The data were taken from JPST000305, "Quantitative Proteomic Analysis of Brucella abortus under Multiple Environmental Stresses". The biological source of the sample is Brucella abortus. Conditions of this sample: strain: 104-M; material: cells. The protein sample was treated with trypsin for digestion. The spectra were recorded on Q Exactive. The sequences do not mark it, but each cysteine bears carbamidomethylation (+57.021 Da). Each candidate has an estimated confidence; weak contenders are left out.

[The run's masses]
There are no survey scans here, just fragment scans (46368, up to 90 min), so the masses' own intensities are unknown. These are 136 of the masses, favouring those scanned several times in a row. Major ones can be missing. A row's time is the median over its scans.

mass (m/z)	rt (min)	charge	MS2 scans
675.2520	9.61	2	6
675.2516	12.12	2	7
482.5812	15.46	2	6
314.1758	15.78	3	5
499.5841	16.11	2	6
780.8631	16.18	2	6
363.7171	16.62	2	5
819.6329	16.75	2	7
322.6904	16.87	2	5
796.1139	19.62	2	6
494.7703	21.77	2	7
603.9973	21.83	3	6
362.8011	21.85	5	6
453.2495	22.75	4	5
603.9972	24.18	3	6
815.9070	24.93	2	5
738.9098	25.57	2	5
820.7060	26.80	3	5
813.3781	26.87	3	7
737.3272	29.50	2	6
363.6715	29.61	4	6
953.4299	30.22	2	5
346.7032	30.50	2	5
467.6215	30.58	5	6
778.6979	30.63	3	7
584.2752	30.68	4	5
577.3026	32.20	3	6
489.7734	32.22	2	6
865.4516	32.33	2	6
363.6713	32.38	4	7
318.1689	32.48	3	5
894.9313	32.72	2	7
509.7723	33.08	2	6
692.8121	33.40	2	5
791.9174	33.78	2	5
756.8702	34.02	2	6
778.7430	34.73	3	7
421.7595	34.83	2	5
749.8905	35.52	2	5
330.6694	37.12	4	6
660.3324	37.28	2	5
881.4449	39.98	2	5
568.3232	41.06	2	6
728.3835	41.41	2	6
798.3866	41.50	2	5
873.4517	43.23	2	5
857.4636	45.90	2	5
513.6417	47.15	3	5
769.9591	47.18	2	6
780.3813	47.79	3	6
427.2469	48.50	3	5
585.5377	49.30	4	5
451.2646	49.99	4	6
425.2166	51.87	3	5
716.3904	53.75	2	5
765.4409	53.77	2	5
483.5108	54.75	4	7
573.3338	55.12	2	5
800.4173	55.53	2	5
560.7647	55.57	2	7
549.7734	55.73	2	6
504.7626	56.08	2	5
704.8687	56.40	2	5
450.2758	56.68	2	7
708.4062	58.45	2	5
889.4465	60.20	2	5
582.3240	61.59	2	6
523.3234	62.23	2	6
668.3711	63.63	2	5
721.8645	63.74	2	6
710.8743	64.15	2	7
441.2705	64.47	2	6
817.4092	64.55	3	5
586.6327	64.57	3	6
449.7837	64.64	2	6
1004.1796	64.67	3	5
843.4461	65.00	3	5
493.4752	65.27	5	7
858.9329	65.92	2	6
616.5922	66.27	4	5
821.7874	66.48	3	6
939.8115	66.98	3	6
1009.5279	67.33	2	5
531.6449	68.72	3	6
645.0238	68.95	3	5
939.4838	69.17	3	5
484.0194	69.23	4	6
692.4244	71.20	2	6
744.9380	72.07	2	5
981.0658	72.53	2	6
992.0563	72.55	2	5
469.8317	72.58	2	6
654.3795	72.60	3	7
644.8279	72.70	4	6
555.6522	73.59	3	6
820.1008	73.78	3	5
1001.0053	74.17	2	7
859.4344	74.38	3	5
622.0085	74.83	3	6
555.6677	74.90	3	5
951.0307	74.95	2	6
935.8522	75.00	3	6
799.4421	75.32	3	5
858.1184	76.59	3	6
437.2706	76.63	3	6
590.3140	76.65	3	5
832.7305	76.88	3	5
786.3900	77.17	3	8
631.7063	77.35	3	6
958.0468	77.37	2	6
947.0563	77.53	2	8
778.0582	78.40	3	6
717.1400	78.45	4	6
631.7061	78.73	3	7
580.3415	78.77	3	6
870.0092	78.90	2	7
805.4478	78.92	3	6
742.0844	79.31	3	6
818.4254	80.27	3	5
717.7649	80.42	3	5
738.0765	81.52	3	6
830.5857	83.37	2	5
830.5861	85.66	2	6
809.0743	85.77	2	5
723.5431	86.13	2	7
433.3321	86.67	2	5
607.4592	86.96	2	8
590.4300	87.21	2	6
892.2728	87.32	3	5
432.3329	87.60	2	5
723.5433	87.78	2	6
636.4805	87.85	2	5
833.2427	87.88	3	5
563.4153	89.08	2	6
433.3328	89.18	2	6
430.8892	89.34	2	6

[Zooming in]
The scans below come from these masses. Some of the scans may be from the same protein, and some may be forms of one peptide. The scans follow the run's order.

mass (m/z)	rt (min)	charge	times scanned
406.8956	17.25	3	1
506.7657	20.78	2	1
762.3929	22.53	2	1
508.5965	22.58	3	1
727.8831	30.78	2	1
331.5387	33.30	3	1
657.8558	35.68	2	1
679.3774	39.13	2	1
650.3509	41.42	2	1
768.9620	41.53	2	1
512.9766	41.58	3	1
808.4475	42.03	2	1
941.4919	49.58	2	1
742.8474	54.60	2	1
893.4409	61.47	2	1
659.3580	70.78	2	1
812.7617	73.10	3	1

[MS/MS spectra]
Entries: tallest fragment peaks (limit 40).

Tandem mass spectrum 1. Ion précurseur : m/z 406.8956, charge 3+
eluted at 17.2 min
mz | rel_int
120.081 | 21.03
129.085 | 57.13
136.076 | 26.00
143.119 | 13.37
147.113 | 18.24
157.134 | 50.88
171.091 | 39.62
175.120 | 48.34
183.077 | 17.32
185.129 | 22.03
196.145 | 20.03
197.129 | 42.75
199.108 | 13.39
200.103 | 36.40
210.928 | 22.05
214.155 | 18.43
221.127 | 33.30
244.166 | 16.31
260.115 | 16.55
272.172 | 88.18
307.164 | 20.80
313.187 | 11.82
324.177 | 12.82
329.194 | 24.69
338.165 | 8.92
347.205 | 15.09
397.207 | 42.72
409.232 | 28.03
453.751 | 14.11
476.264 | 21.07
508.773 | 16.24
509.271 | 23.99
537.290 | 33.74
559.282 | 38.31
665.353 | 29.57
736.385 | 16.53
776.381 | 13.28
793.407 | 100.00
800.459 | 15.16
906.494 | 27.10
Proposed peptide: LAQIGAQQHPR 99%
Annotation:
157.134: a2+
175.120: y1+
185.129: b2+
200.103: internal-AQ
272.172: y2+
313.187: b3+
397.207: y7++
409.232: y3+
453.751: y8++
509.271: y9-NH3++
537.290: y4+
665.353: y5+
736.385: y6+
776.381: y7-NH3+
793.407: y7+
906.494: y8+

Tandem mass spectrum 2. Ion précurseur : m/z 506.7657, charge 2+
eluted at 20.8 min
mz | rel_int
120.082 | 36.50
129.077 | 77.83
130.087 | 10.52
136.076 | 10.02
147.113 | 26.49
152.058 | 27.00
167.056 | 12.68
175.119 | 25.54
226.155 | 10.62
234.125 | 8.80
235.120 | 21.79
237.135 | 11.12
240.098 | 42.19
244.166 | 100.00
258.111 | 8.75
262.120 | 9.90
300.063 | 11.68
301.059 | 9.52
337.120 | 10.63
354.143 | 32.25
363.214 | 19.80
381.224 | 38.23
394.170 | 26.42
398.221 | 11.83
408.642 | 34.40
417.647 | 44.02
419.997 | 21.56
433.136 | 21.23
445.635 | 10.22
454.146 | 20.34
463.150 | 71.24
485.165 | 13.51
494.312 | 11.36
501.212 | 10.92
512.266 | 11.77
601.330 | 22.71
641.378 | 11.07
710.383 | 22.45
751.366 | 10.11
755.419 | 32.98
Proposed peptide: EQNFIHPK 99%
Annotation:
120.082: imm. F
130.087: y1-NH3+
147.113: y1+
226.155: y2-H2O+
240.098: b2-H2O+
244.166: y2+
258.111: b2+
354.143: b3-H2O+
363.214: y3-H2O+
381.224: y3+
398.221: internal-FIH
494.312: y4+
501.212: b4-H2O+
512.266: internal-NFIH
641.378: y5+
751.366: b6-H2O+
755.419: y6+

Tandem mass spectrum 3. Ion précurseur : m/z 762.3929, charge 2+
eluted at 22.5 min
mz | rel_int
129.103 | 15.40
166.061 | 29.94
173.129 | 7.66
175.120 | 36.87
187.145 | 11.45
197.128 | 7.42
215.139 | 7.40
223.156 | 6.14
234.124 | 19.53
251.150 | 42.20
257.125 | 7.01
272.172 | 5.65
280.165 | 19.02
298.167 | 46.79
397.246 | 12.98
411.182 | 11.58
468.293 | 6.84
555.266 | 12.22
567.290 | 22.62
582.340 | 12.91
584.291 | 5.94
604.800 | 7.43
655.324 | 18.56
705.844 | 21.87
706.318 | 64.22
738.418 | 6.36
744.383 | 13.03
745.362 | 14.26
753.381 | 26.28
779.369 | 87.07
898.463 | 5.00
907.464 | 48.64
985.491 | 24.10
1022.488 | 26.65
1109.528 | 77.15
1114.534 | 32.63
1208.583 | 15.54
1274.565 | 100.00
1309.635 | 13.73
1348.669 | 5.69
Proposed peptide: LTTVSDKPDQTYR 99%
Annotation:
175.120: y1+
187.145: a2+
197.128: b2-H2O+
215.139: b2+
397.246: b4-H2O+
555.266: y9++
567.290: y4+
604.800: y10++
655.324: y11++
705.844: y12++
753.381: precursor-H2O++
779.369: y6+
907.464: y7+
1022.488: y8+
1109.528: y9+
1208.583: y10+
1309.635: y11+

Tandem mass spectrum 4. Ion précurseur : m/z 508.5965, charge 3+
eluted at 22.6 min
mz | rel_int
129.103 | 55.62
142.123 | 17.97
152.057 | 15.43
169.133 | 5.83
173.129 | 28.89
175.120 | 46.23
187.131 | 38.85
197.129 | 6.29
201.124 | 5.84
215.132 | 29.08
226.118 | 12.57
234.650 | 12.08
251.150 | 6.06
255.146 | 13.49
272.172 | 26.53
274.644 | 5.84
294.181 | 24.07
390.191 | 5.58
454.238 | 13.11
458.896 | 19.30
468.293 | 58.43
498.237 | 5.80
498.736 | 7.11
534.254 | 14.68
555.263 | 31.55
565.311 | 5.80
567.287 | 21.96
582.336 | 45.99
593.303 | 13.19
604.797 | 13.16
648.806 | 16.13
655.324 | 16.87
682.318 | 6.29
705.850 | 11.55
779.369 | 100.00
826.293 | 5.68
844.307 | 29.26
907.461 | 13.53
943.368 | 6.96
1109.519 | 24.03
The same neutral mass as scan 3, in a different charge state and at about the same time. The peaks in common include that scan's y4+, y6+, y7+, y9+, y9++, y10++, y11++ and y12++.
Proposed peptide: LTTVSDKPDQTYR 99%
Annotation:
175.120: y1+
197.129: b2-H2O+
390.191: y6++
454.238: y7++
555.263: y9++
567.287: y4+
604.797: y10++
655.324: y11++
682.318: y5+
705.850: y12++
779.369: y6+
907.461: y7+
1109.519: y9+

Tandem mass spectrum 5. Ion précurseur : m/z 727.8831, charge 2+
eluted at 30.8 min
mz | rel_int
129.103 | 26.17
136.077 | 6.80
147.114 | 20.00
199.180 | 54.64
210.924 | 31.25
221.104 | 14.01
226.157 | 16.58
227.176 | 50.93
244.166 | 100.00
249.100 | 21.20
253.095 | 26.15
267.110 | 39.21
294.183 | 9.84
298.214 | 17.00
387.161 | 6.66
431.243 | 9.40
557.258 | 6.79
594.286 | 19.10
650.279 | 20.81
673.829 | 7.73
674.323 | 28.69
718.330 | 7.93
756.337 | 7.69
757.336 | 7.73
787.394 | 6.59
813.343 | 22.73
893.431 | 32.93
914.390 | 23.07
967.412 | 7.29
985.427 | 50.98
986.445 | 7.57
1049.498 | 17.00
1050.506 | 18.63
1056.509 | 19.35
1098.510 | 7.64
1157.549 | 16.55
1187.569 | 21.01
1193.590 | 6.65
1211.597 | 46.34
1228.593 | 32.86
Proposed peptide: ILATYGGEYKDPK 99%
Annotation:
129.103: y1-H2O+
136.077: imm. Y
147.114: y1+
199.180: a2+
226.157: y2-H2O+
227.176: b2+
244.166: y2+
298.214: b3+
787.394: b8-H2O+
893.431: y8+
1056.509: y9+
1157.549: y10+
1193.590: b11-H2O+
1211.597: b11+
1228.593: y11+

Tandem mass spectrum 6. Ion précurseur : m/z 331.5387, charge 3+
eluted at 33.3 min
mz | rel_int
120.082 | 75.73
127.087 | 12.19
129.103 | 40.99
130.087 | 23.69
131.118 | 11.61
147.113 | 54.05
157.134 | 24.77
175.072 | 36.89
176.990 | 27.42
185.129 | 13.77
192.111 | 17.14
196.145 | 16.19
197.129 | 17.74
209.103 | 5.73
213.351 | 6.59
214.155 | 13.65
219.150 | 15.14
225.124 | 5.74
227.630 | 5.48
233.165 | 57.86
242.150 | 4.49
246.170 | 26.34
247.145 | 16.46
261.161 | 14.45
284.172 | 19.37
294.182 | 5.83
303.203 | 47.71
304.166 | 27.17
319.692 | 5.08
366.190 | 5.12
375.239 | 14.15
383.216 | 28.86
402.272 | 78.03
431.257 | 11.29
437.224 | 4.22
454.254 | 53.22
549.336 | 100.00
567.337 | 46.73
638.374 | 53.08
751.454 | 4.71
Proposed peptide: IQLALAHAR 99%
Annotation:
192.111: y3++
214.155: a2+
225.124: b2-NH3+
227.630: y4++
242.150: b2+
284.172: y5++
319.692: y6++
366.190: y3-NH3+
383.216: y3+
437.224: y4-NH3+
454.254: y4+
567.337: y5+
638.374: y6+
751.454: y7+

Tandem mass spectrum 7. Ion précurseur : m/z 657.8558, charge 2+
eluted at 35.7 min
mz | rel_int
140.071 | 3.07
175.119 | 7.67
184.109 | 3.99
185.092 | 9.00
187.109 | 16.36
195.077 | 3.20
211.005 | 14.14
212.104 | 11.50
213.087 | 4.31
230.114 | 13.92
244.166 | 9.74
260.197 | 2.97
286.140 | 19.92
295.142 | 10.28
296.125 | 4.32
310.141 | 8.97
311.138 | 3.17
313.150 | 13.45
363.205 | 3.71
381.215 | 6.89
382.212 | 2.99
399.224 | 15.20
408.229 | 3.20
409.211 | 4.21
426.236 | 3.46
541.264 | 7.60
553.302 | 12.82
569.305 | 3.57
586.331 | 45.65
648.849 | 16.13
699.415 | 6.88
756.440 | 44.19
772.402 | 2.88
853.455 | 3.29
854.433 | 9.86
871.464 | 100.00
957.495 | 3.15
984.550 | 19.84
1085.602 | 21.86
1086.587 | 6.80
Proposed peptide: QTTIN[+0.9840]GLPAATAR 99%
Annotation:
175.119: y1+
212.104: b2-H2O+
213.087: b2-NH3+
230.114: b2+
286.140: internal-IN[+0.9840]G
313.150: b3-H2O+
399.224: internal-IN[+0.9840]GL
426.236: b4-H2O+
541.264: b5-H2O+
569.305: y6-NH3+
586.331: y6+
648.849: precursor-H2O++
699.415: y7+
756.440: y8+
853.455: y9-H2O+
854.433: y9-NH3+
871.464: y9+
984.550: y10+
1085.602: y11+

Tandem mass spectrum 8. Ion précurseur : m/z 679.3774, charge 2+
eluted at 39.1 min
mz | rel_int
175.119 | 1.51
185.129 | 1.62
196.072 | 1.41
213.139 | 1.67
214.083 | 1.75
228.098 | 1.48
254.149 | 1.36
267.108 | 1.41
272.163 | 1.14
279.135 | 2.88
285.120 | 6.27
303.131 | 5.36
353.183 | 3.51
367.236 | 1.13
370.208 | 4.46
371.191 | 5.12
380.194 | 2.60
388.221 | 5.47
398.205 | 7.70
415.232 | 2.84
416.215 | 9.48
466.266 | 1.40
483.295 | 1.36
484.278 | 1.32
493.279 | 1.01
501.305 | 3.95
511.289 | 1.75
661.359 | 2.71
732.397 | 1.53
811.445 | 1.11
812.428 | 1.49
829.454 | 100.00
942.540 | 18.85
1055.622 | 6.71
Proposed peptide: GSSALLPASQAVTR 90%
Annotation:
175.119: y1+
185.129: internal-AL
214.083: b3-H2O+
254.149: internal-SAL-H2O
272.163: internal-SAL
285.120: b4-H2O+
303.131: b4+
388.221: a5+
398.205: b5-H2O+
415.232: y8++
416.215: b5+
511.289: b6-H2O+
661.359: y6+
732.397: y7+
811.445: y8-H2O+
812.428: y8-NH3+
829.454: y8+
942.540: y9+
1055.622: y10+

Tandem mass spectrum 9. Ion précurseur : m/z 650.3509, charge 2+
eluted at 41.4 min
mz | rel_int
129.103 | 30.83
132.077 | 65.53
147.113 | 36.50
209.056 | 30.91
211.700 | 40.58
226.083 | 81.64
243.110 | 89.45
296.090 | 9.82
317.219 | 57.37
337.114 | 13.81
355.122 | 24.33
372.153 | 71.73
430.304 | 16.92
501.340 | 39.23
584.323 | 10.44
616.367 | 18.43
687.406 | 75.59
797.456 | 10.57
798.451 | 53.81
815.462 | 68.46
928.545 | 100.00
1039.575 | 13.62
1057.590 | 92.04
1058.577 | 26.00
Proposed peptide: NQELQADAIGIK 99%
Annotation:
129.103: y1-H2O+
147.113: y1+
226.083: b2-NH3+
243.110: b2+
317.219: y3+
355.122: b3-NH3+
372.153: b3+
430.304: y4+
501.340: y5+
584.323: y11-H2O++
616.367: y6+
687.406: y7+
797.456: y8-H2O+
815.462: y8+
928.545: y9+
1039.575: y10-H2O+
1057.590: y10+

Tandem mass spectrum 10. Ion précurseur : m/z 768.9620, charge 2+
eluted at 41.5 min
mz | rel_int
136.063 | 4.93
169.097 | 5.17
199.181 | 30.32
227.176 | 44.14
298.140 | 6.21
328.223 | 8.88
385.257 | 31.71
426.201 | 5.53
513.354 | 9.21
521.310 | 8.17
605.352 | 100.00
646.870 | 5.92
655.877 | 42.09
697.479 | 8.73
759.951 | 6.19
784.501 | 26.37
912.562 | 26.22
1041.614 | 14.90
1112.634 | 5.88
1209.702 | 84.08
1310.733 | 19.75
Proposed peptide: LLTPAEQSAIKPLR 99%
Annotation:
169.097: internal-PA
199.181: a2+
227.176: b2+
298.140: internal-PAE
328.223: b3+
385.257: y3+
426.201: internal-PAEQ
513.354: y4+
521.310: y9++
605.352: y11++
646.870: y12-H2O++
655.877: y12++
697.479: y6+
759.951: precursor-H2O++
784.501: y7+
912.562: y8+
1041.614: y9+
1112.634: y10+
1209.702: y11+
1310.733: y12+

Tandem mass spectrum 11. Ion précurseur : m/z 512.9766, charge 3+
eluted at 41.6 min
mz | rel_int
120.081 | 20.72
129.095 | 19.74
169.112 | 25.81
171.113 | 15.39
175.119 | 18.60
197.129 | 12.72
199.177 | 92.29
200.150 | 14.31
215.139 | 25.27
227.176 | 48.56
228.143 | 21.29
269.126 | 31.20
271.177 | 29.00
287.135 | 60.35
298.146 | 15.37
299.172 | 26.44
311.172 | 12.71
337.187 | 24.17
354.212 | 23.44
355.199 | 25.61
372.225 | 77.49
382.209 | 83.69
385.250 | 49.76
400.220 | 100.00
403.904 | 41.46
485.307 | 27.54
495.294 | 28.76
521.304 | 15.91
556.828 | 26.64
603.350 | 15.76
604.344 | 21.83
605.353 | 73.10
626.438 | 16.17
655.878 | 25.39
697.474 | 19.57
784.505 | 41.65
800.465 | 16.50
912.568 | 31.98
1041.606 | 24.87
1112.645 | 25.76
Same neutral mass as scan 10, at another charge and at about the same time. Recurring here: scan 10's y6+, y7+, y8+, y9+, y9++, y10+, y11++ and y12++.
Proposed peptide: LLTPAEQSAIKPLR 99%
Annotation:
175.119: y1+
197.129: internal-LT-H2O
215.139: internal-LT
227.176: b2+
269.126: internal-QSA-H2O
271.177: y2-NH3+
287.135: internal-QSA
400.220: internal-QSAI
403.904: y11+++
521.304: y9++
556.828: y10++
605.353: y11++
626.438: y5+
655.878: y12++
697.474: y6+
784.505: y7+
912.568: y8+
1041.606: y9+
1112.645: y10+

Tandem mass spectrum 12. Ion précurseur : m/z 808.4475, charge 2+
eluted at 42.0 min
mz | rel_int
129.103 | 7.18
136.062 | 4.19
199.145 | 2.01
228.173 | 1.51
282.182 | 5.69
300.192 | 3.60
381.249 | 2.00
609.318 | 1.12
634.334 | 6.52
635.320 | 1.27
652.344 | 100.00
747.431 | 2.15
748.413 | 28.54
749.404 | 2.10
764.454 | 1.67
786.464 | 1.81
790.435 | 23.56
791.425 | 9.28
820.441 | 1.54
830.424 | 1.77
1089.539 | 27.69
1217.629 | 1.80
Proposed peptide: VVTVKPGDTMASLAAR 90%
Annotation:
199.145: b2+
282.182: b3-H2O+
300.192: b3+
381.249: b4-H2O+
609.318: y12++
820.441: y8+
1089.539: y11+
1217.629: y12+

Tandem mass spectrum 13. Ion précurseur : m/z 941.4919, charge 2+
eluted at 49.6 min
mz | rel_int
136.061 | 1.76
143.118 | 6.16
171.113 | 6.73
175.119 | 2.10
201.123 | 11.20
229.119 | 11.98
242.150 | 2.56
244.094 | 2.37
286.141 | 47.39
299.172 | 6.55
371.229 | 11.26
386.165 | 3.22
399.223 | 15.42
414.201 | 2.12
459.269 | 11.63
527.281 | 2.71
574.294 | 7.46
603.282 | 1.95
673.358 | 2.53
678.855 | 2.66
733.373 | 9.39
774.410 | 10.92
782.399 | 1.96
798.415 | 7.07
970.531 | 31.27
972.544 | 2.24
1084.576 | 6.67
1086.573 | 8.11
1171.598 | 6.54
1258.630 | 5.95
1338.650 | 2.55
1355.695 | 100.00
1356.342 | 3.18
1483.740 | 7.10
Proposed peptide: DLGLQPSSNPVTVDNVAR 99%
Annotation:
143.118: internal-LG-CO
171.113: internal-LG
175.119: y1+
201.123: a2+
229.119: b2+
242.150: internal-LQ
286.141: b3+
299.172: internal-GLQ
371.229: a4+
386.165: internal-PSSN
399.223: b4+
459.269: y4+
527.281: b5+
574.294: y5+
673.358: y6+
733.373: y14-H2O++
774.410: y7+
970.531: y9+
1084.576: y10+
1171.598: y11+
1258.630: y12+
1338.650: y13-NH3+
1355.695: y13+
1483.740: y14+

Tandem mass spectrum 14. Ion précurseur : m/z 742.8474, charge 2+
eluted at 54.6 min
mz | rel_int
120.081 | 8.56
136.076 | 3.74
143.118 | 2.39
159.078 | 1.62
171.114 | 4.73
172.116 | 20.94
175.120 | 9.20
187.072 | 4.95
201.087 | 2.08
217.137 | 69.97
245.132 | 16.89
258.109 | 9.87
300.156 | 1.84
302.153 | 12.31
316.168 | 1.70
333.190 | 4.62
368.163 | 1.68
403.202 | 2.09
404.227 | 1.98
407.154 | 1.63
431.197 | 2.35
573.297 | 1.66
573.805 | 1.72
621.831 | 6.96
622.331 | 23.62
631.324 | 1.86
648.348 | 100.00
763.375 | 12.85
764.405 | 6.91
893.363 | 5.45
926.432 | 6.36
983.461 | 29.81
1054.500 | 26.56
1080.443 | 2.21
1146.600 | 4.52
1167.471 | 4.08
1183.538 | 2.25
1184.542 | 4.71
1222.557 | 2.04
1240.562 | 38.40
Proposed peptide: MIGEAGYDPFASAR 99%
Annotation:
120.081: imm. F
136.076: imm. Y
143.118: internal-IG-CO
159.078: internal-AS
171.114: internal-IG
175.120: y1+
187.072: internal-GE
201.087: internal-EA
217.137: a2+
245.132: b2+
258.109: internal-GEA
300.156: internal-IGE
302.153: b3+
316.168: y3-NH3+
333.190: y3+
403.202: a4+
404.227: y4+
431.197: b4+
631.324: y6-NH3+
648.348: y6+
763.375: y7+
926.432: y8+
983.461: y9+
1054.500: y10+
1183.538: y11+
1222.557: y12-H2O+
1240.562: y12+

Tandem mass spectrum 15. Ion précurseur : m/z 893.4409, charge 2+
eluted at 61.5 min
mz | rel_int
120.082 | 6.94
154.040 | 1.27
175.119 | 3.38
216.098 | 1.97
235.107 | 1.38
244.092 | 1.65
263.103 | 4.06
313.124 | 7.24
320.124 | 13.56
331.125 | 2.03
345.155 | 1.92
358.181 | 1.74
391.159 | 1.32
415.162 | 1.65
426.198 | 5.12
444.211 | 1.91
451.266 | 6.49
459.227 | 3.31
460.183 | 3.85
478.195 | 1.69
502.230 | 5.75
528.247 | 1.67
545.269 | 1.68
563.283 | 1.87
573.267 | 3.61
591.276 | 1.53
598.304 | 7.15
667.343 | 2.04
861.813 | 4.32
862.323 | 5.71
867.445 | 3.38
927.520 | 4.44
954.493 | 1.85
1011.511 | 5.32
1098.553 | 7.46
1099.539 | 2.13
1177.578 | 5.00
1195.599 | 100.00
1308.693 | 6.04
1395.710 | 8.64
Proposed peptide: FDGASLPSGSSLTDYIR 99%
Annotation:
120.082: imm. F
175.119: y1+
216.098: internal-GAS
235.107: a2+
244.092: internal-DGA
263.103: b2+
320.124: b3+
331.125: internal-DGAS
391.159: b4+
451.266: y3+
460.183: b5-H2O+
478.195: b5+
563.283: a6+
573.267: b6-H2O+
591.276: b6+
598.304: y11++
667.343: y5+
867.445: y7+
954.493: y8+
1011.511: y9+
1098.553: y10+
1177.578: y11-H2O+
1195.599: y11+
1308.693: y12+
1395.710: y13+

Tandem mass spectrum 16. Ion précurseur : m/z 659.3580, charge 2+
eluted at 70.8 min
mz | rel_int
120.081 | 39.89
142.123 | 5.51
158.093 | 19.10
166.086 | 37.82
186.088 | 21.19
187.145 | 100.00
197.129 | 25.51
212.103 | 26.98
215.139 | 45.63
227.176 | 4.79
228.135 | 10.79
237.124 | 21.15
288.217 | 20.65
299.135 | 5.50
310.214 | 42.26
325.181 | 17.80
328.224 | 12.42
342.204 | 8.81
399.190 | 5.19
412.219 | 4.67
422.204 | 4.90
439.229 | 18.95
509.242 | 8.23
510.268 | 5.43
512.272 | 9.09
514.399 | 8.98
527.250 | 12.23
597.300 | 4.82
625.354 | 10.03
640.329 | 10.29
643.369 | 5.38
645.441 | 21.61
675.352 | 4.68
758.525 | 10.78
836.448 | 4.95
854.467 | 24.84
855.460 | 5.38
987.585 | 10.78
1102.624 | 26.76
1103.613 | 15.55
Proposed peptide: ITILDSPNINAF 99%
Annotation:
120.081: imm. F
158.093: internal-NA-CO
166.086: y1+
186.088: internal-NA
187.145: a2+
197.129: b2-H2O+
212.103: internal-PN
215.139: b2+
227.176: internal-IL
228.135: internal-NI
237.124: y2+
299.135: internal-SPN
310.214: b3-H2O+
328.224: b3+
342.204: internal-ILD
412.219: internal-SPNI
439.229: internal-PNIN
510.268: internal-PNINA
625.354: b6-H2O+
643.369: b6+
675.352: y6+
836.448: b8-H2O+
854.467: b8+

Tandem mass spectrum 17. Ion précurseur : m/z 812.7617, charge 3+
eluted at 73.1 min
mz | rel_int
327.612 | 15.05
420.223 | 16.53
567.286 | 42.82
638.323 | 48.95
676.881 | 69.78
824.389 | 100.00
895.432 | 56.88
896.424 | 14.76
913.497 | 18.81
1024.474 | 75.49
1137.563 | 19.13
Proposed peptide: LTQLSISSTPASLIEAGEAFGTSR 90%
Annotation:
420.223: y4+
567.286: y5+
638.323: y6+
824.389: y8+
895.432: y9+
913.497: b9-H2O+
1024.474: y10+
1137.563: y11+

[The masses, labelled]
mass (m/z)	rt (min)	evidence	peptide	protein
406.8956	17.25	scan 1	LAQIGAQQHPR	Hypothetical peptidase (Q57BC0)
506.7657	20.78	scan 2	EQNFIHPK	Hypothetical peptidase (Q57BC0)
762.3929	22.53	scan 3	LTTVSDKPDQTYR	Hypothetical peptidase (Q57BC0)
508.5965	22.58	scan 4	LTTVSDKPDQTYR	Hypothetical peptidase (Q57BC0)
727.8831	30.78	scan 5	ILATYGGEYKDPK	Hypothetical peptidase (Q57BC0)
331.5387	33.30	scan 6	IQLALAHAR	Hypothetical peptidase (Q57BC0)
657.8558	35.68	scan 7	QTTIN[+0.9840]GLPAATAR	Hypothetical peptidase (Q57BC0)
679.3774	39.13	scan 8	GSSALLPASQAVTR	Hypothetical peptidase (Q57BC0)
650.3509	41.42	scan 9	NQELQADAIGIK	Hypothetical peptidase (Q57BC0)
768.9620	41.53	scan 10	LLTPAEQSAIKPLR	Hypothetical peptidase (Q57BC0)
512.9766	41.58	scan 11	LLTPAEQSAIKPLR	Hypothetical peptidase (Q57BC0)
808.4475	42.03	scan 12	VVTVKPGDTMASLAAR	Hypothetical peptidase (Q57BC0)
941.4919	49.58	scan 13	DLGLQPSSNPVTVDNVAR	Hypothetical peptidase (Q57BC0)
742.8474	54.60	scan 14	MIGEAGYDPFASAR	Hypothetical peptidase (Q57BC0)
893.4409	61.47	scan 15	FDGASLPSGSSLTDYIR	Hypothetical peptidase (Q57BC0)
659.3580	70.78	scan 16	ITILDSPNINAF	Hypothetical peptidase (Q57BC0)
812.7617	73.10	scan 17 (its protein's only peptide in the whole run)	LTQLSISSTPASLIEAGEAFGTSR	Hypothetical glycine betaine/L-proline ABC transporter, permease protein (Q57BU1) (rests on one peptide)

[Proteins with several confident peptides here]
- Scans 1, 2, 3, 4, 5, 6, 7, 8, 9, 10, 11, 12, 13, 14, 15 and 16: 14 peptides of Hypothetical peptidase (BruAb1_1746, Q57BC0). These scans cover residues 35-52, 56-79, 91-115, 198-223, 258-266, 301-308, 340-356, 370-382, 411-424, 428-441 and 444-459 of its 493 residues.